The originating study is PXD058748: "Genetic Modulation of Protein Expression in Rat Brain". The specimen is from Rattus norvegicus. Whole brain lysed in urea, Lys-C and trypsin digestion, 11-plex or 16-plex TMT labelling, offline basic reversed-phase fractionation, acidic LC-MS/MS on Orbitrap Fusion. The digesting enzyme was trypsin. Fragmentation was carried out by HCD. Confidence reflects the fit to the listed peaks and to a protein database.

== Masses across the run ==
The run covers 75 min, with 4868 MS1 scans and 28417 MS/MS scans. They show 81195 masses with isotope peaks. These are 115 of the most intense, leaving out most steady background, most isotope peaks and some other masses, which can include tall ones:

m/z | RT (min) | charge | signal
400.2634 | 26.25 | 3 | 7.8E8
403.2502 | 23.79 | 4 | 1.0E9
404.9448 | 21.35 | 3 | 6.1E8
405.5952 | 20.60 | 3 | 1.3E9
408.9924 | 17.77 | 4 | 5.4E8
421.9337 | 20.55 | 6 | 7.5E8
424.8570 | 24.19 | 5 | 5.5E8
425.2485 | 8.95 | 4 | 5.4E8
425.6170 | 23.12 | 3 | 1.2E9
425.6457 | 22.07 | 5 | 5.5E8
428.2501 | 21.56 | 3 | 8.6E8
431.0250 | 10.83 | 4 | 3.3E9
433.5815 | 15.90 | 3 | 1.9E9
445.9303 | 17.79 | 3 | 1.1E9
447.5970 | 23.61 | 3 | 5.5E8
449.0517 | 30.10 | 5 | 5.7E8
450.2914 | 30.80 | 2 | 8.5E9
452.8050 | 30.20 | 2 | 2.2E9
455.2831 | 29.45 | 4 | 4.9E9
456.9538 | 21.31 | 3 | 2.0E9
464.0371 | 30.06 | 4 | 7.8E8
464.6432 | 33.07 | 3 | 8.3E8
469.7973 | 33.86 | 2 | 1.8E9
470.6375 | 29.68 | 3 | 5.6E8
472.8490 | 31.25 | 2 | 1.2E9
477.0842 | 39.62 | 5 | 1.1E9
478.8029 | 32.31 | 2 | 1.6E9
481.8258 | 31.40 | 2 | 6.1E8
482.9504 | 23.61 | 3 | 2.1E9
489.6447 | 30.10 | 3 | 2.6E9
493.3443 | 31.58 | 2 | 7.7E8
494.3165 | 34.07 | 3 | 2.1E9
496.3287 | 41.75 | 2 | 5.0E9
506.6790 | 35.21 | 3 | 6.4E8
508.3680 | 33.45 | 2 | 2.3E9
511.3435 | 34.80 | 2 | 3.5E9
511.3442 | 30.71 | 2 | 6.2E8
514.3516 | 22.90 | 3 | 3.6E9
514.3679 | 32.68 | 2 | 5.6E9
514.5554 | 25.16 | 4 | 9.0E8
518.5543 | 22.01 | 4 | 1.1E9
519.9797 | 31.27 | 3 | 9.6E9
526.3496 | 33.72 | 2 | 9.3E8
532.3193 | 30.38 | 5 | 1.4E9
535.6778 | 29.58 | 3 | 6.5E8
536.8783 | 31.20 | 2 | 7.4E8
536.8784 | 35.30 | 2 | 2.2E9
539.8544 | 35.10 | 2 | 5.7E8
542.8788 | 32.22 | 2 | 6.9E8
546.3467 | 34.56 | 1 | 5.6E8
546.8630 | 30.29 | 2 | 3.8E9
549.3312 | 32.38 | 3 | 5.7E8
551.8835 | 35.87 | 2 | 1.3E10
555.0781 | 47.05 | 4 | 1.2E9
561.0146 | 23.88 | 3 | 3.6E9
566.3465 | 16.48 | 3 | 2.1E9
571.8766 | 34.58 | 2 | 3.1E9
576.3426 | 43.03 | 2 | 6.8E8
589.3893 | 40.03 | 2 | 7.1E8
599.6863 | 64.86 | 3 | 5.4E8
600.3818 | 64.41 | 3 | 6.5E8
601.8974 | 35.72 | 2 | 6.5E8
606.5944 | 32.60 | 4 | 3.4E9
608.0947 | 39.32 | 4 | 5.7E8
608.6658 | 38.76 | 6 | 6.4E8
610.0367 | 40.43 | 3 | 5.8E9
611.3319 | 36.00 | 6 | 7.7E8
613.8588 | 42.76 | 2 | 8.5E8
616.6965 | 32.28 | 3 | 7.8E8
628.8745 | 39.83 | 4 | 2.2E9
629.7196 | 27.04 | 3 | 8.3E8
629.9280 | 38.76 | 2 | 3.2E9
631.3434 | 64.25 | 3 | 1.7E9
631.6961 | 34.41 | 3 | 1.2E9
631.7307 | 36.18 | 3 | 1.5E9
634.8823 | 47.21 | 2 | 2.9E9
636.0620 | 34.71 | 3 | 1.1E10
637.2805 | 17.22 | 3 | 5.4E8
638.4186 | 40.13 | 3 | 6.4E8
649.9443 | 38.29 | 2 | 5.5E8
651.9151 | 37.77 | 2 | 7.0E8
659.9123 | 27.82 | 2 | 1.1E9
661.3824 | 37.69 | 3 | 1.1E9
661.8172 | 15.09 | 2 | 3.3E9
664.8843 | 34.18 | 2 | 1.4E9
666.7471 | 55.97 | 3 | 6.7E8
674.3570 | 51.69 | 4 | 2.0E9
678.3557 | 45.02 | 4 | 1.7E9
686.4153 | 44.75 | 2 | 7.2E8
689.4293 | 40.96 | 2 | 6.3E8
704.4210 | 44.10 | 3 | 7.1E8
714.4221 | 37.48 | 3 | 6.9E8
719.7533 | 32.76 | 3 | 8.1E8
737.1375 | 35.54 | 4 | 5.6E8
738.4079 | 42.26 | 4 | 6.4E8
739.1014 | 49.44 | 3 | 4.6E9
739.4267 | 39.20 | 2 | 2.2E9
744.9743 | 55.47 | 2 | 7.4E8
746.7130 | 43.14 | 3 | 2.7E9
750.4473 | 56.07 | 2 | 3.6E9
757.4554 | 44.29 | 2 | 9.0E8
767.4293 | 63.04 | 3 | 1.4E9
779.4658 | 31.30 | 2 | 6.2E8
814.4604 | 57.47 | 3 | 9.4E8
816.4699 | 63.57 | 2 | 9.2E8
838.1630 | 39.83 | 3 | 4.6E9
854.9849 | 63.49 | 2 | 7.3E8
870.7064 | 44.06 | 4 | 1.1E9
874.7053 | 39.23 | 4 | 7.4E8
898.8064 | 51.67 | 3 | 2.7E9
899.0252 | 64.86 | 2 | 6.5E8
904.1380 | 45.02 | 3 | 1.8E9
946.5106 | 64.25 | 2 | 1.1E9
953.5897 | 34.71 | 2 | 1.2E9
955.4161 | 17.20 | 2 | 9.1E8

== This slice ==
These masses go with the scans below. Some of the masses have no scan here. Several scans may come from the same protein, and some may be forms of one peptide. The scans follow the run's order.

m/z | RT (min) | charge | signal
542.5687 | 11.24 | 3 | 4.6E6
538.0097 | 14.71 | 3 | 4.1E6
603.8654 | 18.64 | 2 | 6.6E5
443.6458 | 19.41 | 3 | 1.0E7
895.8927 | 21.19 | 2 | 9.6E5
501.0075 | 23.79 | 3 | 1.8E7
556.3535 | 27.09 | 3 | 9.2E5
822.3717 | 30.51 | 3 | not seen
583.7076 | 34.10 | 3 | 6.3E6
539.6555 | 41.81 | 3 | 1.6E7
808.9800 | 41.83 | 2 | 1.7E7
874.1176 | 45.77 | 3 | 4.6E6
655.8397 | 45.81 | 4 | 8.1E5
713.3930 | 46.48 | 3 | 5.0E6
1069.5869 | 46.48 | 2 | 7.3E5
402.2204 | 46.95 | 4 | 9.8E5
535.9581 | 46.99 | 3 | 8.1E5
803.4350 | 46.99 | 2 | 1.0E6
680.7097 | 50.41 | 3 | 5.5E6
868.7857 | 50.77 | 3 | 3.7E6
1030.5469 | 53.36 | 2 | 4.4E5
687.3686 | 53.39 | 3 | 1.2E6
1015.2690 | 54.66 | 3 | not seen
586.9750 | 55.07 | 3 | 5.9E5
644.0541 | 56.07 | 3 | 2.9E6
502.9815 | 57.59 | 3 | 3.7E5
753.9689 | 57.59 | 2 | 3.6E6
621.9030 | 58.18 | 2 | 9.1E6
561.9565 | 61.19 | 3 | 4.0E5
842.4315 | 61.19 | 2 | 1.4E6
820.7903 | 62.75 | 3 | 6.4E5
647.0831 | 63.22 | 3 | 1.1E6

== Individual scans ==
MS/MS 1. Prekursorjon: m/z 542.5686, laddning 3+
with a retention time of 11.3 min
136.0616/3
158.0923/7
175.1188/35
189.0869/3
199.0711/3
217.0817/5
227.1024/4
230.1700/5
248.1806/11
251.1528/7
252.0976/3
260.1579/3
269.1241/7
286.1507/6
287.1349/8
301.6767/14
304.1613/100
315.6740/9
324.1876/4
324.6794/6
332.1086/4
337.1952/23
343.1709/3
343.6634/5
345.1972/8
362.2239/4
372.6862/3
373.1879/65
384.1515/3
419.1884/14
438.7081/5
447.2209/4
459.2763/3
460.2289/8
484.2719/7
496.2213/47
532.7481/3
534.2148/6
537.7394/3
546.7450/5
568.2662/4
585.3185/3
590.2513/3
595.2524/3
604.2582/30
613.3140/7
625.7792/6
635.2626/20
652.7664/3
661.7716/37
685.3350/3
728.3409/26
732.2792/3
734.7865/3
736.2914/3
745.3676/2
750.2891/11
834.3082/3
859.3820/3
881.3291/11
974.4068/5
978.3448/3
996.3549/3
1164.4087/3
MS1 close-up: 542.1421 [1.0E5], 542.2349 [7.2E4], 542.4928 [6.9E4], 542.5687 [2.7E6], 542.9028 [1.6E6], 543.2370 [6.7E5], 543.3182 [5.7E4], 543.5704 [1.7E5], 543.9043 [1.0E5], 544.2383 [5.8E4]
Fragment annotation:
y1 +R 175.1188
y2 +E 304.1613
y3 +D 419.1884
y4 +D 534.2148
y5 +T 635.2626
y6 +D 750.2891
y7 +M 881.3291
y8 +D 996.3549
b1 +[+229.1629]-D 345.1972
b2^2+ +R 251.1528
b3^2+ +E 315.6740
b4 +D 745.3676
b4^2+ 373.1879
b5^2+ +M 438.7081
b6^2+ +D 496.2213
b7^2+ +T 546.7450
b8^2+ +D 604.2582
b9^2+ +D 661.7716
y1-NH3 158.0923
y2-H2O 286.1507
y2-NH3 287.1349
y6-H2O 732.2792
y8-H2O 978.3448
b2-NH3 484.2719
b3-NH3 613.3140
b4-NH3 728.3409
b5-NH3 859.3820
b6-NH3 974.4068
b7-H2O^2+ 537.7394
b8-H2O^2+ 595.2524
b9-H2O^2+ 652.7664
internal DT-CO 189.0869
internal DT-H2O 199.0711
internal DT 217.0817
internal DTD 332.1086
cleaved tag 230.1700
Rank 1: [+229.1629]-DREDMDTDDER (very high, 99%)
Protein: 60S ribosomal export protein NMD3 (Nmd3, F6PUQ7)

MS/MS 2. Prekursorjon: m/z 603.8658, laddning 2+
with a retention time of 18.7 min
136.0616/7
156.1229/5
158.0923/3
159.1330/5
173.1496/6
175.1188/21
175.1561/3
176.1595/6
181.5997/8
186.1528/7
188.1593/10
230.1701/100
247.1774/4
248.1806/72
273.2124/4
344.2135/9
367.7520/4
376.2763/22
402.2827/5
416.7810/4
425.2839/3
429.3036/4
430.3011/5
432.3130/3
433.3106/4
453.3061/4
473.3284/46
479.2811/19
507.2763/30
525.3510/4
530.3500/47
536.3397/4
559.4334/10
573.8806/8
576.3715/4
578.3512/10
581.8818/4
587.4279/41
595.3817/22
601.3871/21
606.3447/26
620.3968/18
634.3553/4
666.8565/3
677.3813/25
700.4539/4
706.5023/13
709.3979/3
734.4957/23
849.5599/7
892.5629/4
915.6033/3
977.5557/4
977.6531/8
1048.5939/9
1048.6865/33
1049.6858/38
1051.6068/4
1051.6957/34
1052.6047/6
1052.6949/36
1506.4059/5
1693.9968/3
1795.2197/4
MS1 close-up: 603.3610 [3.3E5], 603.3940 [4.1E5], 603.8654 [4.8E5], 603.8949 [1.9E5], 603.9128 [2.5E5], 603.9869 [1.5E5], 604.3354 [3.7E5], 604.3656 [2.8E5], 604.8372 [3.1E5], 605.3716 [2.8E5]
Fragment annotation:
y1 +K[+229.1629] 376.2763
y3 +PG 530.3500
y4 +A 601.3871
y5 +V 700.4539
b2 +[+229.1629]-GG 344.2135
b3 +Y 507.2763
b4 +V 606.3447
b5 +A 677.3813
a3 479.2811
a4 578.3512
cleaved tag 230.1701
Rank 1: [+229.1629]-GGYVAPGK[+229.1629] (high, 95%)
Protein: Anion exchange protein 3 (Slc4a3, P23348)

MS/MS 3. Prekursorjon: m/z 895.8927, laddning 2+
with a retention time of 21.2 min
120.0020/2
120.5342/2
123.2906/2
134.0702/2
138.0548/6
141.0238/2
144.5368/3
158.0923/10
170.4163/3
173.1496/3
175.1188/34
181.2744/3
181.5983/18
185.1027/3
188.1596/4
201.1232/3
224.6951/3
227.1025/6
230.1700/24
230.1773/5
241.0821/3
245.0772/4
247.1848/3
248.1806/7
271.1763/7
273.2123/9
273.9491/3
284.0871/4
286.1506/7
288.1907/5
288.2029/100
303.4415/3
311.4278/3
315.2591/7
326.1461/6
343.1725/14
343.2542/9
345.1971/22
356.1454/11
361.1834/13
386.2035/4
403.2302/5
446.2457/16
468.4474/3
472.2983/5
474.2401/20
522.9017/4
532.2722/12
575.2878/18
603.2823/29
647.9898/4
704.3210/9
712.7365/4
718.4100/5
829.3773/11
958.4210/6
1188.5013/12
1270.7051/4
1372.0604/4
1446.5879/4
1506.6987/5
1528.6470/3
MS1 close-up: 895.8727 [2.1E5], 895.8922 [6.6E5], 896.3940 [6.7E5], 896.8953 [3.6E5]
Fragment annotation:
y1 +R 175.1188
y2 +L 288.2029
y3 +D 403.2302
y4 +E 532.2722
y6 +GD 704.3210
y10 1188.5013
y12 +EE 1446.5879
b1 +[+229.1629]-D 345.1971
b2 +E 474.2401
b3 +E 603.2823
b5 +PE 829.3773
b6 +E 958.4210
y1-NH3 158.0923
y2-NH3 271.1763
y3-NH3 386.2035
a2 446.2457
a3 575.2878
internal EP 227.1025
internal DE 245.0772
internal EEP 356.1454
cleaved tag 230.1700
Rank 1: [+229.1629]-DEEPEEEGDEDLR (very high, 99%)
Protein: Similar to RIKEN cDNA G630009D10 gene (Predicted) (Vash1, A6JE62)

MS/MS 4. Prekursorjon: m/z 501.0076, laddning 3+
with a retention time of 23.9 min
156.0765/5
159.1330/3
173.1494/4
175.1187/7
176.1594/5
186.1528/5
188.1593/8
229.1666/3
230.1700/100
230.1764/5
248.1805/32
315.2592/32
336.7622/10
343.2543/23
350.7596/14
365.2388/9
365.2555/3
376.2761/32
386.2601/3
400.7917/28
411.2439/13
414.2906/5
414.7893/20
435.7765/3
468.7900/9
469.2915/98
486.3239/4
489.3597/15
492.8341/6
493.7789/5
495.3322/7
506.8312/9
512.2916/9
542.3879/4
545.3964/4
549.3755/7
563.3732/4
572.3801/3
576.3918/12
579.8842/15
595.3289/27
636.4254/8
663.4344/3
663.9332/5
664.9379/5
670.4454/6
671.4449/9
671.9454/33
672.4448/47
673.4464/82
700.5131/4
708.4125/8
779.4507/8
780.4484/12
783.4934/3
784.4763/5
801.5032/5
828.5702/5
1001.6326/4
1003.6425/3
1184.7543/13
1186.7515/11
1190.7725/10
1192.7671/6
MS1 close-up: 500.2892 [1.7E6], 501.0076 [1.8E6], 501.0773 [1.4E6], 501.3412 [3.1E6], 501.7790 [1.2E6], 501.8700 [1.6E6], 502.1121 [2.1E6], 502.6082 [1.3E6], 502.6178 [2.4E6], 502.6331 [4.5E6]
Fragment annotation:
y1 +K[+229.1629] 376.2761
y2 +L 489.3597
y3 +S 576.3918
y4 +P 673.4464
y5 +Q 801.5032
y6^2+ +K[+229.1629] 579.8842
b1 +[+229.1629]-I 343.2543
b2 +K[+229.1629] 700.5131
b2^2+ 350.7596
b3 +Q 828.5702
b3^2+ 414.7893
b5^2+ +PS 506.8312
b6^2+ +L 563.3732
y5-H2O 783.4934
y5-NH3 784.4763
a1 315.2592
prec-NH3^3+ 495.3322
cleaved tag 230.1700
Rank 1: [+229.1629]-IK[+229.1629]QPSLK[+229.1629] (very high, 99%)
Protein: SPARC/osteonectin, cwcv and kazal like domains proteoglycan 2 (Spock2, A0ABK0M3A9)

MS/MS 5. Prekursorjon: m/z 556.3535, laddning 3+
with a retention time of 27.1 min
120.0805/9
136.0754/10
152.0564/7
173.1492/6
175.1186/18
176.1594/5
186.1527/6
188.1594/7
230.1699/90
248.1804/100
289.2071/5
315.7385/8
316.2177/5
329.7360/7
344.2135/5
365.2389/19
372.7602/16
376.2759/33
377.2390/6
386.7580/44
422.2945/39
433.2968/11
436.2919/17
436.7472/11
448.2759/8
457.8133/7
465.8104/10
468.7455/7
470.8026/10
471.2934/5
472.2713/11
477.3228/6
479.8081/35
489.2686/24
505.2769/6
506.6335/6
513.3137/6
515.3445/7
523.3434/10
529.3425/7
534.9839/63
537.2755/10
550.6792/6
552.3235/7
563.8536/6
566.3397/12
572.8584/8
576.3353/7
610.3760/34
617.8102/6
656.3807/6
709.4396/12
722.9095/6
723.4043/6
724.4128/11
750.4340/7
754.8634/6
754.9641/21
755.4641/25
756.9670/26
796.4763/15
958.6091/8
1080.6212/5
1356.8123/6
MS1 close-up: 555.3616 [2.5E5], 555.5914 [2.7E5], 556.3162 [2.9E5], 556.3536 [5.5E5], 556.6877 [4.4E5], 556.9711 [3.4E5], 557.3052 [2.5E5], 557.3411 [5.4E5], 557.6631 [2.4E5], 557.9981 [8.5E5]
Fragment annotation:
y1 +K[+229.1629] 376.2759
y2 +F 523.3434
y3 +S 610.3760
y4 +V 709.4396
y5 +S 796.4763
y6^2+ +V 448.2759
y8 +AN 1080.6212
b2^2+ +[+229.1629]-K[+229.1629]A 329.7360
b3^2+ +N 386.7580
b4^2+ +V 436.2919
b5 +S 958.6091
b5^2+ 479.8081
b6^2+ +V 529.3425
b7^2+ +S 572.8584
b5-H2O^2+ 470.8026
b5-NH3^2+ 471.2934
b7-H2O^2+ 563.8536
prec-NH3^3+ 550.6792
Imm-F 120.0805
cleaved tag 230.1699
Rank 1: [+229.1629]-K[+229.1629]ANVSVSFK[+229.1629] (very high, 99%)
Protein: Poly [ADP-ribose] polymerase (Parp14, F1LZ05)

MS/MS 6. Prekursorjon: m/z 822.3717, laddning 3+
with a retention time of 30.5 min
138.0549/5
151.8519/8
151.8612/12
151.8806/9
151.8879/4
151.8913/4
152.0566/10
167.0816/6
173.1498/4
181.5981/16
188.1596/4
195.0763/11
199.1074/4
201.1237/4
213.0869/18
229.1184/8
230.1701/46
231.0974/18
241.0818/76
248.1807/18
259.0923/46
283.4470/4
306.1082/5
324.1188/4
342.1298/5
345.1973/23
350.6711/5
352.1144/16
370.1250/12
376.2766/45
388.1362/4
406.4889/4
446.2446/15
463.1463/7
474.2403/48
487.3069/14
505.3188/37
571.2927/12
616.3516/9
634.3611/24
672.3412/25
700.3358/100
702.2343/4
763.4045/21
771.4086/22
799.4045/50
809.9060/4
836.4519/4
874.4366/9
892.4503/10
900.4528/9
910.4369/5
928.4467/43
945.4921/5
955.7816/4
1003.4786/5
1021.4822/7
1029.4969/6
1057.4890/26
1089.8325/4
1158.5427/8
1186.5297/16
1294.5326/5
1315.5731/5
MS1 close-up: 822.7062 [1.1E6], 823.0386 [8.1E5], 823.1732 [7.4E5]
Fragment annotation:
y1 +K[+229.1629] 376.2766
y2 +E 505.3188
y3 +E 634.3611
y4 +E 763.4045
y5 +E 892.4503
y6 +E 1021.4822
b1 +[+229.1629]-D 345.1973
b2 +E 474.2403
b3 +P 571.2927
b4 +E 700.3358
b5 +V 799.4045
b6 +E 928.4467
b7 +E 1057.4890
b8 +E 1186.5297
b9 +E 1315.5731
y2-H2O 487.3069
y3-H2O 616.3516
y5-H2O 874.4366
y6-H2O 1003.4786
b6-H2O 910.4369
a2 446.2446
a4 672.3412
a5 771.4086
a6 900.4528
a7 1029.4969
a8 1158.5427
internal EV-CO 201.1237
internal EV 229.1184
internal EE-CO 231.0974
internal EE-H2O 241.0818
internal EE 259.0923
internal EEE-H2O 370.1250
internal EEE 388.1362
cleaved tag 230.1701
Rank 1: [+229.1629]-DEPEVEEEEEEEEEEK[+229.1629] (very high, 99%)
Protein: Solute carrier family 4 member 1 adaptor protein (Slc4a1ap, A0A8I6A1K0)

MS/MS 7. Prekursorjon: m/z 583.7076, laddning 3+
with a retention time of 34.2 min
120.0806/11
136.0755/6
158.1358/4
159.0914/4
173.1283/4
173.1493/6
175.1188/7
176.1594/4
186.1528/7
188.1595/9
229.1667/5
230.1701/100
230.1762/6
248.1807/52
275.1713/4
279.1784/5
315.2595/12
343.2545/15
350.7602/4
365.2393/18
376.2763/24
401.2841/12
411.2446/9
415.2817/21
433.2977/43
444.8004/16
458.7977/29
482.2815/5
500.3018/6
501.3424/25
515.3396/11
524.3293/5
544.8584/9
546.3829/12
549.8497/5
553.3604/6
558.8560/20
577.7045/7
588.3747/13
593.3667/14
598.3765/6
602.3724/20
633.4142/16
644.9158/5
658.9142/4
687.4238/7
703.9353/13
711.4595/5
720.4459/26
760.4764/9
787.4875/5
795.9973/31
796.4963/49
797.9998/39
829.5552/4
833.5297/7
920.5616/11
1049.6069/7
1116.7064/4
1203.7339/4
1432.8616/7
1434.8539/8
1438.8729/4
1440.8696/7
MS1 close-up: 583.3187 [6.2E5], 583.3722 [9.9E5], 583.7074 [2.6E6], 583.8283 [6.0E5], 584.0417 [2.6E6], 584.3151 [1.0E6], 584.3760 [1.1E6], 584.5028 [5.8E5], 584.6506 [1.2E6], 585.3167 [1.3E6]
Fragment annotation:
y1 +K[+229.1629] 376.2763
y2 +G 433.2977
y3 +I 546.3829
y4 +S 633.4142
y5 +S 720.4459
y6 +L 833.5297
y7 +S 920.5616
y8 +E 1049.6069
y9^2+ +K[+229.1629] 703.9353
b1 +[+229.1629]-I 343.2545
b2^2+ +K[+229.1629] 350.7602
b3 +E 829.5552
b3^2+ 415.2817
b4^2+ +S 458.7977
b5^2+ +L 515.3396
b6 +S 1116.7064
b6^2+ 558.8560
b7 +S 1203.7339
b7^2+ 602.3724
b8^2+ +I 658.9142
b9^2+ +G 687.4238
b6-H2O^2+ 549.8497
b7-H2O^2+ 593.3667
a1 315.2595
prec-H2O^3+ 577.7045
cleaved tag 230.1701
Rank 1: [+229.1629]-IK[+229.1629]ESLSSIGK[+229.1629] (very high, 99%)
Protein: Protein FAM136A (Fam136a, B0BN94)

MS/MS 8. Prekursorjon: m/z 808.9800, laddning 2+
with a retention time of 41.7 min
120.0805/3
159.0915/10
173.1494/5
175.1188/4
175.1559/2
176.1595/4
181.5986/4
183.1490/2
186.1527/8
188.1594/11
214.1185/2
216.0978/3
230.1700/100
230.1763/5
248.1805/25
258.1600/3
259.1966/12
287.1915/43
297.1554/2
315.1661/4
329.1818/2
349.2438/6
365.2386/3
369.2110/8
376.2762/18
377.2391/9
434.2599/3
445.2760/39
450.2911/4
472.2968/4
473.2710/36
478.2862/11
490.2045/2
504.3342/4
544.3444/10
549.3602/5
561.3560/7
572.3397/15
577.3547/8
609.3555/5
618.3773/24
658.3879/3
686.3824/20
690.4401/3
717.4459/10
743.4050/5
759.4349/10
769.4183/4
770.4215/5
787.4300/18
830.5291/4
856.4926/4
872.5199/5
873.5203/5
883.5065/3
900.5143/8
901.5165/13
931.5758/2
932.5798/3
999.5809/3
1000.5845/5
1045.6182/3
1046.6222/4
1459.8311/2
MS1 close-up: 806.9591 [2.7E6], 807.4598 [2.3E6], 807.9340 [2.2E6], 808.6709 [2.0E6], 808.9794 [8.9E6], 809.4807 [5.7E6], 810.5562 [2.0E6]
Fragment annotation:
y1 +K[+229.1629] 376.2762
y2 +Q 504.3342
y3 +G 561.3560
y4 +G 618.3773
y5 +V 717.4459
y6 +L 830.5291
y7 +T 931.5758
y8 +N 1045.6182
b1 +[+229.1629]-G 287.1915
b2 +W 473.2710
b3 +V 572.3397
b4 +N 686.3824
b5 +T 787.4300
b6 +L 900.5143
b7 +V 999.5809
b5-H2O 769.4183
a1 259.1966
a2 445.2760
a3 544.3444
a4 658.3879
a5 759.4349
a6 872.5199
internal VN 214.1185
internal NT 216.0978
internal VNT-H2O 297.1554
internal VNT 315.1661
internal NTL 329.1818
Imm-W 159.0915
cleaved tag 230.1700
a6 isotope 873.5203
y8 isotope 1046.6222
Rank 1: [+229.1629]-GWVNTLVGGQK[+229.1629] (very high, 99%)
Protein: Insulin-degrading enzyme (Ide, P35559)

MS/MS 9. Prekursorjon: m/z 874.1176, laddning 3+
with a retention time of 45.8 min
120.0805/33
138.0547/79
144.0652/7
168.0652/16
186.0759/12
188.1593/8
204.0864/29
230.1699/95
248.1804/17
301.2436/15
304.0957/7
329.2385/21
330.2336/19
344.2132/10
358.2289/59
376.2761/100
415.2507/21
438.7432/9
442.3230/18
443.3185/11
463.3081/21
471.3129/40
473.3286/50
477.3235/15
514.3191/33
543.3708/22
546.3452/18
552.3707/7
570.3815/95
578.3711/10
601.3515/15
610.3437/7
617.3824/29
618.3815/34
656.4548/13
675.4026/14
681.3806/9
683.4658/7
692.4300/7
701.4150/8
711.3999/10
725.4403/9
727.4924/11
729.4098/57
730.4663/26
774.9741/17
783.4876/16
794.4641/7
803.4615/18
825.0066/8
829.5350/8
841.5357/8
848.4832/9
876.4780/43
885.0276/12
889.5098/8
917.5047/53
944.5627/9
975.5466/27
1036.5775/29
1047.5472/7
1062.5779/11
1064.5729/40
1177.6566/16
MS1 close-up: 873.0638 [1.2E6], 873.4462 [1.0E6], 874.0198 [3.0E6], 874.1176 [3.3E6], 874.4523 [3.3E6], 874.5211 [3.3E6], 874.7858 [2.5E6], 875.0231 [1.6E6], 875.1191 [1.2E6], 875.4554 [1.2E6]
Fragment annotation:
y1 +K[+229.1629] 376.2761
y2 +S 463.3081
y3 +M[+15.9949] 610.3437
y4 +A 681.3806
y5 +L 794.4641
b1 +[+229.1629]-N 344.2132
b2 +A 415.2507
b3 +V 514.3191
b4 +S 601.3515
b5 +Q 729.4098
b6 +F 876.4780
b7 +V 975.5466
b8 +S 1062.5779
y3-CH4SO 546.3452
y4-CH4SO 617.3824
y5-CH4SO 730.4663
y6-CH4SO 829.5350
y7-CH4SO 944.5627
b5-H2O 711.3999
a5 701.4150
a6 848.4832
Imm-F 120.0805
cleaved tag 230.1699
Rank 1: [+229.1629]-NAVSQFVSSM[+15.9949]SASADVLAM[+15.9949]SK[+229.1629] (very high, 99%)
Protein: Cytochrome b-c1 complex subunit Rieske, mitochondrial (Uqcrfs1, P20788)
Probable second peptide in the scan: [+229.1629]-QIFGQNFIPPK[+229.1629] (2+), giving b2 471.3129, y2 473.3286, y3 570.3815, b3 618.3815, b4 675.4026, y4 683.4658, b5 803.4615, b6 917.5047, b7 1064.5729, b8 1177.6566

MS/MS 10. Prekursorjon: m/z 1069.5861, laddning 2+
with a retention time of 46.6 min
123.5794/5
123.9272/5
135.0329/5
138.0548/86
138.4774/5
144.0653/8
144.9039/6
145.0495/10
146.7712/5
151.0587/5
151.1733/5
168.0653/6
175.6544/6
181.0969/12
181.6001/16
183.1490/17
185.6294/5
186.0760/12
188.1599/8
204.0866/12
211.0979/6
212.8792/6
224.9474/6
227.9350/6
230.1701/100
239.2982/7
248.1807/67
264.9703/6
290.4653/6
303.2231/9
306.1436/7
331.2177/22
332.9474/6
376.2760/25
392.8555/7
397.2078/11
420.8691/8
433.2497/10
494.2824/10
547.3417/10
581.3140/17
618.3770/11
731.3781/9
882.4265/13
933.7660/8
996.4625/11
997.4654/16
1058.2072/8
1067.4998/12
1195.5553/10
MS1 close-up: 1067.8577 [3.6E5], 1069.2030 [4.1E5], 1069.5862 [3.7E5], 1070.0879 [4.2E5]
Fragment annotation:
y1 +K[+229.1629] 376.2760
y3 +GN 547.3417
y4 +A 618.3770
b1 +[+229.1629]-T 331.2177
b2 +Y 494.2824
b3 +S 581.3140
b5 +WD 882.4265
b6 +N 996.4625
b7 +A 1067.4998
b8 +Q 1195.5553
a1 303.2231
cleaved tag 230.1701
Rank 1: [+229.1629]-TYSWDNAQVILAGNK[+229.1629] (very high, 99%)
Protein: Ras-related protein Rab-3C (Rab3c, P62824)

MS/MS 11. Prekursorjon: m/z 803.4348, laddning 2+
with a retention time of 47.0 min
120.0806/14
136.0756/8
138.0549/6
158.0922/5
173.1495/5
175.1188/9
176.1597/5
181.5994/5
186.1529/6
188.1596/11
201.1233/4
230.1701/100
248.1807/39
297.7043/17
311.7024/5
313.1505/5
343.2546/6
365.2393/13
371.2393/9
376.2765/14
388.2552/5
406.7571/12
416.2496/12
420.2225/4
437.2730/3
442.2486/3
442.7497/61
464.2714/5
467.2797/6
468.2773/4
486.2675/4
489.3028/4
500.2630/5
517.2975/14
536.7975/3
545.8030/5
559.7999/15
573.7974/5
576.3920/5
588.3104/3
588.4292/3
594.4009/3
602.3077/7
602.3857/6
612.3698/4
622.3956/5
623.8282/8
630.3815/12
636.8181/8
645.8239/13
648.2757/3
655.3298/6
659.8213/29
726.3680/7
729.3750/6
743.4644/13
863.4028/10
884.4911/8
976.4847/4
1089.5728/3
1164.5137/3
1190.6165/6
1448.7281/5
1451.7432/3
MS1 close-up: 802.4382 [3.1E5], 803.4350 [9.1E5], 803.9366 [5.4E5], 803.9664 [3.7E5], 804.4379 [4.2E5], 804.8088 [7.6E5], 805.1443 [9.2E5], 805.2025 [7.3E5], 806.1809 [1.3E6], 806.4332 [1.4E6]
Fragment annotation:
y1 +R 175.1188
y4 +STG 420.2225
y8 863.4028
y9 +L 976.4847
y10 +L 1089.5728
y11 +T 1190.6165
b1 +[+229.1629]-W 416.2496
b2 +T 517.2975
b3 +L 630.3815
b4 +L 743.4644
y1-NH3 158.0922
y6-NH3 648.2757
b3-H2O 612.3698
a1 388.2552
a2 489.3028
a3 602.3857
cleaved tag 230.1701
Rank 1: [+229.1629]-WTLLPTNMSTGR (very high, 99%)
Protein: Kelch-like protein 3 (Klhl3, F1LZ52)

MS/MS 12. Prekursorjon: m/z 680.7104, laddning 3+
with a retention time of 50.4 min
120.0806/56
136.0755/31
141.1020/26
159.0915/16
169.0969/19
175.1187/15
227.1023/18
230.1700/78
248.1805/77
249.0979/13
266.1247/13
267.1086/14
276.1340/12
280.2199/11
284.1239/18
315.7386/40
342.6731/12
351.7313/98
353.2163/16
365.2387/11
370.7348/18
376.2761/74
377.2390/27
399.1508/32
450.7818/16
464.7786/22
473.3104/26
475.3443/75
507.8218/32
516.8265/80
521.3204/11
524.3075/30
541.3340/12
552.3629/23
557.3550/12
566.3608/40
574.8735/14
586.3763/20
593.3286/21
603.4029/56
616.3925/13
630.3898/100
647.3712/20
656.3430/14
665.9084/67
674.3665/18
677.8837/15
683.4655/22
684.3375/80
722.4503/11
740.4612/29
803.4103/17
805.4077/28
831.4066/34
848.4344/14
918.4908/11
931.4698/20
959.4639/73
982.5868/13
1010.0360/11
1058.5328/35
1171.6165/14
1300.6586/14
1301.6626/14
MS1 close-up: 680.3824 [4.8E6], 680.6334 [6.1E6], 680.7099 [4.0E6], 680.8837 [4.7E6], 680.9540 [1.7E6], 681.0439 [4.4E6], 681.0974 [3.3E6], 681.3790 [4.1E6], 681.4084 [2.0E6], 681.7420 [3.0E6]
Fragment annotation:
y1 +K[+229.1629] 376.2761
y2 +V 475.3443
y3 +Q 603.4029
y4 +H 740.4612
y4^2+ 370.7348
y6 +LE 982.5868
y7^2+ +V 541.3340
b1 +[+229.1629]-F 377.2390
b2 +F 524.3075
b3 +C[+57.0215] 684.3375
b4 +F 831.4066
b5 +Q 959.4639
b6 +V 1058.5328
b7 +L 1171.6165
b8 +E 1300.6586
y3-NH3 586.3763
y4-H2O 722.4503
a3 656.3430
a4 803.4103
a5 931.4698
Imm-F 120.0806
cleaved tag 230.1700
b8 isotope 1301.6626
Rank 1: [+229.1629]-FFC[+57.0215]FQVLEHQVK[+229.1629] (very high, 99%)
Protein: Exportin-T (Xpot, A0A8I5ZT11)

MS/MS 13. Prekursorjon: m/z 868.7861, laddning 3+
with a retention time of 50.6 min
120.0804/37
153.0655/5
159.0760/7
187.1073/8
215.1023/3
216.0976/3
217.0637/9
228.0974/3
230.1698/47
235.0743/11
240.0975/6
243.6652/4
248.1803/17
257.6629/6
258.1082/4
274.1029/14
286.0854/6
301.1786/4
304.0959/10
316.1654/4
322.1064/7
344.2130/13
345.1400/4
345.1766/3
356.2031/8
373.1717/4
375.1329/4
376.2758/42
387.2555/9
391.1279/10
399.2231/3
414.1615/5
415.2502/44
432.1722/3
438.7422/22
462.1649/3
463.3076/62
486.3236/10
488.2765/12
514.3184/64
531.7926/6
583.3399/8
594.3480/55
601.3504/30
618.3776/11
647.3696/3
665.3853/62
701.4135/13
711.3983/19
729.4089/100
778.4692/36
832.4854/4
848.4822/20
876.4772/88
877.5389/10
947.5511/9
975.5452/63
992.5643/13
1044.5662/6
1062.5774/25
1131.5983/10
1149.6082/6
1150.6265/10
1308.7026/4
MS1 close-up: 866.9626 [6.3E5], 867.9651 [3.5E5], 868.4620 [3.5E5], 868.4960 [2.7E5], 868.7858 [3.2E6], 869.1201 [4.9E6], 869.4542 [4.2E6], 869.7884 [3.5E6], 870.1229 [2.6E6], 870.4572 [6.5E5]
Against scan 9, this peptide measures about 15.99 Da lighter. The peaks in common include scan 9's b3, b4, b5, b6, b7, b8, y1 and y2. Moved by the same mass: scan 9's y3 to 594.3480, y4 to 665.3853, y5 to 778.4692.
Fragment annotation:
y1 +K[+229.1629] 376.2758
y2 +S 463.3076
y3 +M 594.3480
y4 +A 665.3853
y5 +L 778.4692
y6 +V 877.5389
y7 +D 992.5643
y9 +SA 1150.6265
y11 +SA 1308.7026
b1 +[+229.1629]-N 344.2130
b2 +A 415.2502
b3 +V 514.3184
b4 +S 601.3504
b5 +Q 729.4089
b6 +F 876.4772
b7 +V 975.5452
b8 +S 1062.5774
b9 +S 1149.6082
y4-H2O 647.3696
y7-NH3^2+ 488.2765
b4-H2O 583.3399
b5-H2O 711.3983
b8-H2O 1044.5662
b9-H2O 1131.5983
a2 387.2555
a3 486.3236
a5 701.4135
a6 848.4822
a7 947.5511
internal SA 159.0760
internal VS 187.1073
internal DV 215.1023
internal SQ 216.0976
internal SM[+15.9949]-H2O 217.0637
internal SM[+15.9949] 235.0743
internal SAD 274.1029
internal SSM[+15.9949]-H2O 304.0959
internal SSM[+15.9949] 322.1064
internal ASAD 345.1400
internal SADV 373.1717
internal ADVL 399.2231
Imm-F 120.0804
cleaved tag 230.1698
Rank 1: [+229.1629]-NAVSQFVSSM[+15.9949]SASADVLAMSK[+229.1629] (very high, 99%)
Protein: Cytochrome b-c1 complex subunit Rieske, mitochondrial (Uqcrfs1, P20788)

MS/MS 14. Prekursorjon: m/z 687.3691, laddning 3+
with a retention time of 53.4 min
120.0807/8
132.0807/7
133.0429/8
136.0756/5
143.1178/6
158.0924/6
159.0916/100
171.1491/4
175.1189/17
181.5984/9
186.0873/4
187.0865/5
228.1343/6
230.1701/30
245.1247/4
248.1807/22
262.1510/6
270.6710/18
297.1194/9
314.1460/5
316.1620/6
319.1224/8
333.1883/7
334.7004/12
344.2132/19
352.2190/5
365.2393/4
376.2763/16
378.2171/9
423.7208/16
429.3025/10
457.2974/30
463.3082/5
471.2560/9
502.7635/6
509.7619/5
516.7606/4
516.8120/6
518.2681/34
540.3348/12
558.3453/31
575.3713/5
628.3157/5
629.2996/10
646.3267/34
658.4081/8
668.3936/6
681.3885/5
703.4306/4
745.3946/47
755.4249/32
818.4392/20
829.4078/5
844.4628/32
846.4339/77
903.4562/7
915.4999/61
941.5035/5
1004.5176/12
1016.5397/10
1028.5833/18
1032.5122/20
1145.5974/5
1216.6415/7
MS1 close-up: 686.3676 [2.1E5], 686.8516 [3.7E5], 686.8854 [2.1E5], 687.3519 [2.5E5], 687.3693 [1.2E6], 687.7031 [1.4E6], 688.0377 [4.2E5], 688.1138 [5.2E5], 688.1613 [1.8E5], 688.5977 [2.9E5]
Fragment annotation:
y1 +R 175.1189
y2 +S 262.1510
y3 +A 333.1883
y5 +GQ 518.2681
y6 +Q 646.3267
y7 +V 745.3946
y8 +V 844.4628
y9 +A 915.4999
y10 +L 1028.5833
b1 +[+229.1629]-N 344.2132
b2 +I 457.2974
b3 +T 558.3453
b5 +QC[+57.0215] 846.4339
b6 +W 1032.5122
b7 +L 1145.5974
b8 +A 1216.6415
y1-NH3 158.0924
y2-NH3 245.1247
y3-NH3 316.1620
y6-H2O 628.3157
y6-NH3 629.2996
b3-H2O 540.3348
b4-H2O 668.3936
b5-NH3 829.4078
a2 429.3025
a5 818.4392
a6 1004.5176
internal QG 186.0873
internal VQ 228.1343
internal QGQ 314.1460
Imm-C(cam) 133.0429
Imm-W 159.0916
cleaved tag 230.1701
Rank 1: [+229.1629]-NITQC[+57.0215]WLAVVQGQASR (very high, 99%)
Protein: Cullin-9 (Cul9, A0A0G2K652)

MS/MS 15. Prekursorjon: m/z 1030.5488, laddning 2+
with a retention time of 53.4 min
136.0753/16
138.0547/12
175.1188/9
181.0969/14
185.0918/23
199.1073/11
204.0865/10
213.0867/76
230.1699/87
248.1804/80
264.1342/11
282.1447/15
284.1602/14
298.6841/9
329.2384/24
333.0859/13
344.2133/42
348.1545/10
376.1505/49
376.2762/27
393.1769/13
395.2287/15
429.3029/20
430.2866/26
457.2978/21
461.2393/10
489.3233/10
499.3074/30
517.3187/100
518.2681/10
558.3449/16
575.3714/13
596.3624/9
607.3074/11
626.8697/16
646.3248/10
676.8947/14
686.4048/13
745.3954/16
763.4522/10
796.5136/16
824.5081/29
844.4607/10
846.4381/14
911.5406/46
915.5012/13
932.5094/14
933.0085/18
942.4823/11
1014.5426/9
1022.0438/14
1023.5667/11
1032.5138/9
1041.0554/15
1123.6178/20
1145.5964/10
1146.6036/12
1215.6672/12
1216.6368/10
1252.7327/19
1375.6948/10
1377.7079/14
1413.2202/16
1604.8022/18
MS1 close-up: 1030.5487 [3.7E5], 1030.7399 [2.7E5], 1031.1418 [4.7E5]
Same neutral mass as scan 14, in a different charge state and at about the same time. Recurring here: that scan's b7, b8, y1, y5, y6, y7, y8 and y9.
Fragment annotation:
y1 +R 175.1188
y5 518.2681
y6 +Q 646.3248
y7 +V 745.3954
y8 +V 844.4607
y9 +A 915.5012
b1 +[+229.1629]-N 344.2133
b2 +I 457.2978
b3 +T 558.3449
b4 +Q 686.4048
b5 +C[+57.0215] 846.4381
b6 +W 1032.5138
b7 +L 1145.5964
b8 +A 1216.6368
a2 429.3029
prec-NH3^2+ 1022.0438
cleaved tag 230.1699
b7 isotope 1146.6036
Rank 1: [+229.1629]-NITQC[+57.0215]WLAVVQGQASR (very high, 99%)
Protein: Cullin-9 (Cul9, A0A0G2K652)

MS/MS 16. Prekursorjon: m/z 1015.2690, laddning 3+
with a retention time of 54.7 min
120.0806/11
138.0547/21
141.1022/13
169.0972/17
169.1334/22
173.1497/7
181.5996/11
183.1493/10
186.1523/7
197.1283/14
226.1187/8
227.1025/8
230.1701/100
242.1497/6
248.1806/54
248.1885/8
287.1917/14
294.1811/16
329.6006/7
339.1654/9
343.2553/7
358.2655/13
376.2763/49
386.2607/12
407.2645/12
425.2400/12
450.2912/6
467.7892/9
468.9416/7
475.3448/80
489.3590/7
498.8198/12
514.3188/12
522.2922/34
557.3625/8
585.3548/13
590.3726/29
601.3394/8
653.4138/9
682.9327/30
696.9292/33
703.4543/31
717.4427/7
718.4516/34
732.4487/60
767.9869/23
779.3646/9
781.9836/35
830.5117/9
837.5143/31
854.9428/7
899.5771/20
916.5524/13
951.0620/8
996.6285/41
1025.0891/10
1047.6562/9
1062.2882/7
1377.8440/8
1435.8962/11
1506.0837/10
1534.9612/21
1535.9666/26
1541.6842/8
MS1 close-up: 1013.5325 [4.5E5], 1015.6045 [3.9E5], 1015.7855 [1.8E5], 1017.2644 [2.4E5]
Fragment annotation:
y1 +K[+229.1629] 376.2763
y2 +V 475.3448
y3 +D 590.3726
y4 +L 703.4543
y6 +PV 899.5771
y6^2+ 450.2912
y7 +P 996.6285
y7^2+ 498.8198
b1 +[+229.1629]-G 287.1917
b2 +V 386.2607
b4 +AG 514.3188
b5 +A 585.3548
b11^2+ 653.4138
b12^2+ +S 696.9292
b13^2+ +A 732.4487
b14^2+ +V 781.9836
b15^2+ +P 830.5117
b17^2+ +AT 916.5524
b7-NH3 837.5143
b8-NH3^2+ 467.7892
b9-NH3 1047.6562
b18-H2O^2+ 951.0620
a2 358.2655
a5 557.3625
internal PA-CO 141.1022
internal PA 169.0972
internal VP-CO 169.1334
internal VP 197.1283
internal EP 227.1025
internal LQ 242.1497
internal PPV 294.1811
internal PPVL 407.2645
internal PVLD 425.2400
internal PPVLD 522.2922
cleaved tag 230.1701
Rank 1: [+229.1629]-GVAGALRPLLQSAVPATSEPPVLDVK[+229.1629] (very high, 99%)
Protein: Cytochrome b-c1 complex subunit Rieske, mitochondrial (Uqcrfs1, P20788)

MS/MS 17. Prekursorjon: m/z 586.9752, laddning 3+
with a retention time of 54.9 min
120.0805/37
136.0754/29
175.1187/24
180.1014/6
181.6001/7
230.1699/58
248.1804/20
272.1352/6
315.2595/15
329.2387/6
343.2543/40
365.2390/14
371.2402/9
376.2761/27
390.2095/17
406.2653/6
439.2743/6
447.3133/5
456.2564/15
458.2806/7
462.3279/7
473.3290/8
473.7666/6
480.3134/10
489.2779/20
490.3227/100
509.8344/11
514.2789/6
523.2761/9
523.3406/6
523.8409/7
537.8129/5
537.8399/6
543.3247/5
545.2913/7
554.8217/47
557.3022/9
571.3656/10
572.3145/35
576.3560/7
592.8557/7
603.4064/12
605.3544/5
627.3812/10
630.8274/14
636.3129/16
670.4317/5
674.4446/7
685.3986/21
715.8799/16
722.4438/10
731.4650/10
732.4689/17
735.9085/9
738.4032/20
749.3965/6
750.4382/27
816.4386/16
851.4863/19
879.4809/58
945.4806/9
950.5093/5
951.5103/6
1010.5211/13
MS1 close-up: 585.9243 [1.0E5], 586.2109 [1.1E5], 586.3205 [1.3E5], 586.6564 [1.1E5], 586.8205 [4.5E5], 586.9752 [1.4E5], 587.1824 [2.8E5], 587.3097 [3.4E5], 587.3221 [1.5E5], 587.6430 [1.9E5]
Fragment annotation:
y1 +R 175.1187
y3 +TN 390.2095
y4 +V 489.2779
y5 +M[+15.9949] 636.3129
y6 +L 749.3965
b1 +[+229.1629]-I 343.2543
b2 +F 490.3227
b4 +PY 750.4382
b5 +E 879.4809
b6 +M 1010.5211
y2-NH3 272.1352
y5-CH4SO 572.3145
y6-CH4SO 685.3986
y7-CH4SO 816.4386
y8-CH4SO 945.4806
a1 315.2595
a2 462.3279
a4 722.4438
a5 851.4863
Imm-F 120.0805
Imm-Y 136.0754
cleaved tag 230.1699
Rank 1: [+229.1629]-IFPYEMLM[+15.9949]VTNR (very high, 99%)
Protein: Actin-binding LIM protein 1 (Ablim1, A0A8I5Y6A1)

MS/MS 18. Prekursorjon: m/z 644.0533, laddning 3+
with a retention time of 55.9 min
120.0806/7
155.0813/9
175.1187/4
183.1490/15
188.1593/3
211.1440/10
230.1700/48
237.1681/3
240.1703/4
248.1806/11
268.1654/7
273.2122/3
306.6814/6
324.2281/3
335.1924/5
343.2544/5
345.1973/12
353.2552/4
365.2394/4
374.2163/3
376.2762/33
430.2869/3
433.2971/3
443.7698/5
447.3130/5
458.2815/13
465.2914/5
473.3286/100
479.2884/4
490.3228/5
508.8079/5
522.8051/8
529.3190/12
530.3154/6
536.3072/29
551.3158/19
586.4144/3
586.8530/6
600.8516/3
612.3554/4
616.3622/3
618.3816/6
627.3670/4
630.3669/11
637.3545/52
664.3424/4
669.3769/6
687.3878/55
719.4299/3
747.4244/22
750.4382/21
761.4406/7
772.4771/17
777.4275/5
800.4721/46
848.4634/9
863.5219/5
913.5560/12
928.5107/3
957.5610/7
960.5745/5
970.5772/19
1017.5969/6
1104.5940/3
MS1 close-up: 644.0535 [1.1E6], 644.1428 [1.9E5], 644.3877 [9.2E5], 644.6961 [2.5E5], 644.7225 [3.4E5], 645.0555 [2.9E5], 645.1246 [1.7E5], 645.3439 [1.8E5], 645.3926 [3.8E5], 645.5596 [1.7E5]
Fragment annotation:
y1 +K[+229.1629] 376.2762
y2 +C[+57.0215] 536.3072
y3 +T 637.3545
y4 +I 750.4382
y5 +L 863.5219
y6 +P 960.5745
y7 +G 1017.5969
b1 +[+229.1629]-D 345.1973
b2 +I 458.2815
b3 +A 529.3190
b4 +T 630.3669
b5 +G 687.3878
b6 +L 800.4721
b7 +I 913.5560
b8 +G 970.5772
b4-H2O 612.3554
b5-H2O 669.3769
a2 430.2869
a6 772.4771
internal GP 155.0813
internal PL-CO 183.1490
internal PL 211.1440
internal IGP 268.1654
internal PLI 324.2281
cleaved tag 230.1700
Rank 1: [+229.1629]-DIATGLIGPLITC[+57.0215]K[+229.1629] (very high, 99%)
Protein: Hephaestin (Heph, Q920H8)

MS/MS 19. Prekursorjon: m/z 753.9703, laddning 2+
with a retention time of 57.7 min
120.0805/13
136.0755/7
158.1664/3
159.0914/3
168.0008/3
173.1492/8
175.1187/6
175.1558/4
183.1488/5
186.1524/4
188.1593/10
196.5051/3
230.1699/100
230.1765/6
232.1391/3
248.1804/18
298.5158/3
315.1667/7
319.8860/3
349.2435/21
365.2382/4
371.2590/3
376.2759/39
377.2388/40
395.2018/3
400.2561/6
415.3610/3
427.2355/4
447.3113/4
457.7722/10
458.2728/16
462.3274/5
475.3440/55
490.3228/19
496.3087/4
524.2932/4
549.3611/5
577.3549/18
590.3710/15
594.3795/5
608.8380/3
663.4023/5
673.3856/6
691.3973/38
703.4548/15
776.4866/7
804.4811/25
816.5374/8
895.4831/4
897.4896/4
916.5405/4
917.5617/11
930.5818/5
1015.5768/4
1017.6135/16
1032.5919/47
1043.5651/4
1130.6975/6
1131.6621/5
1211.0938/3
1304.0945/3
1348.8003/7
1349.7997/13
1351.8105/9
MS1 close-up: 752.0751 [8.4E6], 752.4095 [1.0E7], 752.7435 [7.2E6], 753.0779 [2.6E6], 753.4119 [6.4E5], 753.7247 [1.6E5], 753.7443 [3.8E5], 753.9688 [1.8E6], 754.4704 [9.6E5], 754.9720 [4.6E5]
Fragment annotation:
y1 +K[+229.1629] 376.2759
y2 +V 475.3440
y3 +D 590.3710
y4 +L 703.4548
y5 +L 816.5374
y6 +N 930.5818
y7 +S 1017.6135
y8 +L 1130.6975
b1 +[+229.1629]-F 377.2388
b2 +L 490.3228
b3 +S 577.3549
b4 +N 691.3973
b5 +L 804.4811
b6 +L 917.5617
b7 +D 1032.5919
b8 +V 1131.6621
y5-NH3^2+ 400.2561
b4-H2O 673.3856
a1 349.2435
a2 462.3274
a3 549.3611
a4 663.4023
a5 776.4866
internal LSN 315.1667
Imm-F 120.0805
cleaved tag 230.1699
Rank 1: [+229.1629]-FLSNLLDVK[+229.1629] (very high, 99%)
Protein: Protocadherin Fat 2 (Fat2, O88277)

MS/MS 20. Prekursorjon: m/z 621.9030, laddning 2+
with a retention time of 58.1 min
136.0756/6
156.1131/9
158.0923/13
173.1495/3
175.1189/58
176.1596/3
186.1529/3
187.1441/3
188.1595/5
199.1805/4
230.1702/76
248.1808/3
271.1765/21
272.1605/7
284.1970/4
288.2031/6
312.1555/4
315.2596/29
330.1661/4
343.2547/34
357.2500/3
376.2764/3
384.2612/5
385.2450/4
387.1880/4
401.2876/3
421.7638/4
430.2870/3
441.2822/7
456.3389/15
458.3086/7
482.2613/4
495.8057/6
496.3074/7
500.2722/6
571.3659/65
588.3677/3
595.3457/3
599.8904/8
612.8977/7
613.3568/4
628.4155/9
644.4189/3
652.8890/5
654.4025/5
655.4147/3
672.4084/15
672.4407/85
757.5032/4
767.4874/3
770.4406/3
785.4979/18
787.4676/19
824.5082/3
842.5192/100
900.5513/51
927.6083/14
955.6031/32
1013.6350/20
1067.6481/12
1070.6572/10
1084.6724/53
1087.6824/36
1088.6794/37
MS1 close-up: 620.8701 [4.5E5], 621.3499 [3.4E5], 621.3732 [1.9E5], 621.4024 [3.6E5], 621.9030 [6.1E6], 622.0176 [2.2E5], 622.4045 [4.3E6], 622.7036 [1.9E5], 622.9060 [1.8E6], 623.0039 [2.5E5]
Fragment annotation:
y1 +R 175.1189
y2 +L 288.2031
y3 +L 401.2876
y4 +G 458.3086
y6 +TL 672.4407
y7 +D 787.4676
y8 +L 900.5513
b1 +[+229.1629]-I 343.2547
b2 +L 456.3389
b3 +D 571.3659
b4 +T 672.4084
b5 +L 785.4979
b6 +G 842.5192
b7 +L 955.6031
y1-NH3 158.0923
y2-NH3 271.1765
y3-NH3 384.2612
y4-NH3 441.2822
y6-NH3 655.4147
y7-NH3 770.4406
b4-H2O 654.4025
b5-H2O 767.4874
b6-H2O 824.5082
a1 315.2596
a4 644.4189
a5 757.5032
a7 927.6083
prec-H2O^2+ 612.8977
internal TLG 272.1605
internal LGL 284.1970
internal LDT-H2O 312.1555
internal LDT 330.1661
internal TLGL 385.2450
internal DTLG 387.1880
cleaved tag 230.1702
Rank 1: [+229.1629]-ILDTLGLLR (very high, 99%)
Protein: Solute carrier family 4 member 1 adaptor protein (Slc4a1ap, A0A8I6A1K0)

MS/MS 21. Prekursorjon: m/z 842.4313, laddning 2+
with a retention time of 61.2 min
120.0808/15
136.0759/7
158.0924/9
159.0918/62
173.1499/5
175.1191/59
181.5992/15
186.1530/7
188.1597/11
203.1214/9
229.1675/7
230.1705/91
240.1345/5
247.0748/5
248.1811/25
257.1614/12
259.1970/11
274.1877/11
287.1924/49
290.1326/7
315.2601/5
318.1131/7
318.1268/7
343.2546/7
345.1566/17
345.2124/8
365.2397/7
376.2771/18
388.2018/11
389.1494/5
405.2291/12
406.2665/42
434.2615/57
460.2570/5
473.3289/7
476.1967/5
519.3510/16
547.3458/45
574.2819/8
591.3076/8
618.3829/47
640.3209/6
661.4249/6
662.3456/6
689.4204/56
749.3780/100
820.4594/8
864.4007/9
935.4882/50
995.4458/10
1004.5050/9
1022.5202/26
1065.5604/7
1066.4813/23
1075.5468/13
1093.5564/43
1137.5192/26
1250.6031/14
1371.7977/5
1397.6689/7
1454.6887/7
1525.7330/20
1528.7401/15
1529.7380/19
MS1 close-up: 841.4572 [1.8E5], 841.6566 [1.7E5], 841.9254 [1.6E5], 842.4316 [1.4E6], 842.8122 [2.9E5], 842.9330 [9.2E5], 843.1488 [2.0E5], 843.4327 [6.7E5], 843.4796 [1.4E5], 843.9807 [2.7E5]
Fragment annotation:
y1 +R 175.1191
y2 +V 274.1877
y3 +M 405.2291
y4 +W 591.3076
y5 +A 662.3456
y6 +S 749.3780
y7 +D 864.4007
y8 +M 995.4458
y9 +A 1066.4813
y10 +A 1137.5192
y11 +L 1250.6031
y12 +F 1397.6689
b1 +[+229.1629]-G 287.1924
b2 +F 434.2615
b3 +L 547.3458
b4 +A 618.3829
b5 +A 689.4204
b6 +M 820.4594
b7 +D 935.4882
b8 +S 1022.5202
b9 +A 1093.5564
y1-NH3 158.0924
y2-NH3 257.1614
y3-NH3 388.2018
y4-NH3 574.2819
b8-H2O 1004.5050
b9-H2O 1075.5468
a1 259.1970
a2 406.2665
a3 519.3510
a5 661.4249
a9 1065.5604
internal MD 247.0748
internal WM-CO 290.1326
internal AMD 318.1131
internal WM 318.1268
internal SAW 345.1566
internal AAMD 389.1494
internal SAWM 476.1967
Imm-F 120.0808
Imm-W 159.0918
cleaved tag 230.1705
Rank 1: [+229.1629]-GFLAAMDSAWMVR (very high, 99%)
Protein: F-actin monooxygenase (Mical3, A0A8I6A4K7)

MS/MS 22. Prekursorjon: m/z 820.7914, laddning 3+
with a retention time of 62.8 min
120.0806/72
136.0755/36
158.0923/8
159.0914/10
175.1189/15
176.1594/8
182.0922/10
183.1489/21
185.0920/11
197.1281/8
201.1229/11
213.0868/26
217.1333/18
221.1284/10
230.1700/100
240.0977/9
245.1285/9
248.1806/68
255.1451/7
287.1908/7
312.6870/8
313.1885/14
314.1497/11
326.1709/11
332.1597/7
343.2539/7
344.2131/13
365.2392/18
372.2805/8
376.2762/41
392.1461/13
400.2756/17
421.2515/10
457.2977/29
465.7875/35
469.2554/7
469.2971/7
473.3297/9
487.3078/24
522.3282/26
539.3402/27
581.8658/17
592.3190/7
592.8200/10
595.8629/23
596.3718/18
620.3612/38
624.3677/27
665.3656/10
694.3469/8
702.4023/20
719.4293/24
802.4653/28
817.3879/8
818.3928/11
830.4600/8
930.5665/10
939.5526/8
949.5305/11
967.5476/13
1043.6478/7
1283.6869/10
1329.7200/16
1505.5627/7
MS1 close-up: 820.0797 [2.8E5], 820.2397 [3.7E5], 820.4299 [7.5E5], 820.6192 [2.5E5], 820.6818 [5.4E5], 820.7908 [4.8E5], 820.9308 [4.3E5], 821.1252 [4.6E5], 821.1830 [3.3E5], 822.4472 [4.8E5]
Fragment annotation:
y1 +K[+229.1629] 376.2762
y2 +Y 539.3402
y3 +Y 702.4023
y4 +Q 830.4600
y8 1283.6869
b1 +[+229.1629]-N 344.2131
b2 +L 457.2977
b3 +Y 620.3612
b4 +V 719.4293
b6 +TF 967.5476
b5-H2O 802.4653
b6-H2O 949.5305
a6 939.5526
internal IPD 326.1709
Imm-F 120.0806
Imm-Y 136.0755
cleaved tag 230.1700
Rank 1: [+229.1629]-NLYVTFPIPDLQQYYK[+229.1629] (very high, 99%)
Protein: Insulin-degrading enzyme (Ide, P35559)

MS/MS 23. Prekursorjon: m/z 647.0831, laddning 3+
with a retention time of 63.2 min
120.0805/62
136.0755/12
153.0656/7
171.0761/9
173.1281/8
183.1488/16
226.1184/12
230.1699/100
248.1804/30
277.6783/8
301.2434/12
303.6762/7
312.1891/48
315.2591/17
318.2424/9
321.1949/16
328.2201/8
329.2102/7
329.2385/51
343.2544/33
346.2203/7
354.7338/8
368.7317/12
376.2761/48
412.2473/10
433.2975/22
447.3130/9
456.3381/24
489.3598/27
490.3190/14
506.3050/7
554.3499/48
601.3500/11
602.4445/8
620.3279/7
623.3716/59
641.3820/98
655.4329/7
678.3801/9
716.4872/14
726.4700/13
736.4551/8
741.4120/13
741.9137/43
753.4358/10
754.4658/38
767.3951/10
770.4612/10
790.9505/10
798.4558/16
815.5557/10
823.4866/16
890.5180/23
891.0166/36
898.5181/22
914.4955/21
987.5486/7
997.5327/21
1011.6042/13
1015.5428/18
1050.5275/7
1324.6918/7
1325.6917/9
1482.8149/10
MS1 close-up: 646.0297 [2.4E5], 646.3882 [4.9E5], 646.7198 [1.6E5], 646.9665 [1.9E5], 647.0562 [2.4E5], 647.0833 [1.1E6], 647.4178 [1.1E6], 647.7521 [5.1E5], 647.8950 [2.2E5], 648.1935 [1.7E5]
Fragment annotation:
y1 +K[+229.1629] 376.2761
y2 +L 489.3598
y3 +L 602.4445
y4 +N 716.4872
y5 +V 815.5557
b4 655.4329
b4^2+ 328.2201
b5 +D 770.4612
b6 +Q 898.5181
b7 +L 1011.6042
b7^2+ 506.3050
b5-NH3 753.4358
cleaved tag 230.1699
Rank 1: [+42.0106]-AALK[+229.1629]DQLIVNLLK[+229.1629] (high, 90%)
Protein: L-lactate dehydrogenase A chain (Ldha, P04642)

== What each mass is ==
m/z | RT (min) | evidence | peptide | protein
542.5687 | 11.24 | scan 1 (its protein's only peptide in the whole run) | [+229.1629]-DREDMDTDDER | Nmd3 (rests on one peptide)
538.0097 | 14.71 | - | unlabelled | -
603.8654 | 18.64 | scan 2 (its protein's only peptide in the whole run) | [+229.1629]-GGYVAPGK[+229.1629] | Slc4a3 (rests on one peptide)
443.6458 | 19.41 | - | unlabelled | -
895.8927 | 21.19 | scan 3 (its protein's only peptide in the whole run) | [+229.1629]-DEEPEEEGDEDLR | Vash1 (rests on one peptide)
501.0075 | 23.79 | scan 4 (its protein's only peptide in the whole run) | [+229.1629]-IK[+229.1629]QPSLK[+229.1629] | Spock2 (rests on one peptide)
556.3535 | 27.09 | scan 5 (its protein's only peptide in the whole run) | [+229.1629]-K[+229.1629]ANVSVSFK[+229.1629] | Parp14 (rests on one peptide)
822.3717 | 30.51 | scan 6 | [+229.1629]-DEPEVEEEEEEEEEEK[+229.1629] | Slc4a1ap
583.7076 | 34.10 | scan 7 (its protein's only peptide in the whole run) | [+229.1629]-IK[+229.1629]ESLSSIGK[+229.1629] | Fam136a (rests on one peptide)
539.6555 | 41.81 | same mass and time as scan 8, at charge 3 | [+229.1629]-GWVNTLVGGQK[+229.1629] | Ide
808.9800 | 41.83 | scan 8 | [+229.1629]-GWVNTLVGGQK[+229.1629] | Ide
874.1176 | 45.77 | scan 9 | [+229.1629]-NAVSQFVSSM[+15.9949]SASADVLAM[+15.9949]SK[+229.1629] | Uqcrfs1
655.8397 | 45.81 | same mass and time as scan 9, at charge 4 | [+229.1629]-NAVSQFVSSM[+15.9949]SASADVLAM[+15.9949]SK[+229.1629] | Uqcrfs1
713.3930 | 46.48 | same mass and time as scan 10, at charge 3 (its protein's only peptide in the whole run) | [+229.1629]-TYSWDNAQVILAGNK[+229.1629] | Rab3c (rests on one peptide)
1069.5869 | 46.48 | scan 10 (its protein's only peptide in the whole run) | [+229.1629]-TYSWDNAQVILAGNK[+229.1629] | Rab3c (rests on one peptide)
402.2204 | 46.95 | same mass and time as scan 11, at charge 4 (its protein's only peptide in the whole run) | [+229.1629]-WTLLPTNMSTGR | Klhl3 (rests on one peptide)
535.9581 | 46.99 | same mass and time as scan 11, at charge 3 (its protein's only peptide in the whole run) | [+229.1629]-WTLLPTNMSTGR | Klhl3 (rests on one peptide)
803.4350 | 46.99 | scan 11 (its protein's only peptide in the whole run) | [+229.1629]-WTLLPTNMSTGR | Klhl3 (rests on one peptide)
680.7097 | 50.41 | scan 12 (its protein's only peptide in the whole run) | [+229.1629]-FFC[+57.0215]FQVLEHQVK[+229.1629] | Xpot (rests on one peptide)
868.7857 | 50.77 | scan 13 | [+229.1629]-NAVSQFVSSM[+15.9949]SASADVLAMSK[+229.1629] | Uqcrfs1
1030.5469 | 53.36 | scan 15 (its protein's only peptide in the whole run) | [+229.1629]-NITQC[+57.0215]WLAVVQGQASR | Cul9 (rests on one peptide)
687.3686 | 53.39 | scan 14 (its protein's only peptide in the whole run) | [+229.1629]-NITQC[+57.0215]WLAVVQGQASR | Cul9 (rests on one peptide)
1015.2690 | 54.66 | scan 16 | [+229.1629]-GVAGALRPLLQSAVPATSEPPVLDVK[+229.1629] | Uqcrfs1
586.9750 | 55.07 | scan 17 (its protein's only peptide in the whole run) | [+229.1629]-IFPYEMLM[+15.9949]VTNR | Ablim1 (rests on one peptide)
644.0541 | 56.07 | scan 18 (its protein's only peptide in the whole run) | [+229.1629]-DIATGLIGPLITC[+57.0215]K[+229.1629] | Heph (rests on one peptide)
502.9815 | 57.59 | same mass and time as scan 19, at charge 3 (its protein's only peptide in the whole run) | [+229.1629]-FLSNLLDVK[+229.1629] | Fat2 (rests on one peptide)
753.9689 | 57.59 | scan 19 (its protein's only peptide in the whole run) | [+229.1629]-FLSNLLDVK[+229.1629] | Fat2 (rests on one peptide)
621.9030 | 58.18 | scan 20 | [+229.1629]-ILDTLGLLR | Slc4a1ap
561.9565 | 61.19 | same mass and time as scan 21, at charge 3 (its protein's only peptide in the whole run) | [+229.1629]-GFLAAMDSAWMVR | Mical3 (rests on one peptide)
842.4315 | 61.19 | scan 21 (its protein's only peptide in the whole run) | [+229.1629]-GFLAAMDSAWMVR | Mical3 (rests on one peptide)
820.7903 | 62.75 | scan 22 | [+229.1629]-NLYVTFPIPDLQQYYK[+229.1629] | Ide
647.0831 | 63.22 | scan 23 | [+42.0106]-AALK[+229.1629]DQLIVNLLK[+229.1629] | Ldha

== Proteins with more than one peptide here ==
- Scans 6 and 20: 2 peptides of Solute carrier family 4 member 1 adaptor protein (Slc4a1ap, A0A8I6A1K0). These scans cover residues 383-391 and 589-604 of its 738 residues.
- Scans 8 and 22: 2 peptides of Insulin-degrading enzyme (Ide, P35559). These scans cover residues 312-327 and 354-364 of its 1019 residues.
- Scans 9, 13 and 16: 2 peptides of Cytochrome b-c1 complex subunit Rieske, mitochondrial (Uqcrfs1, P20788). These scans cover residues 21-46 and 131-151 of its 274 residues.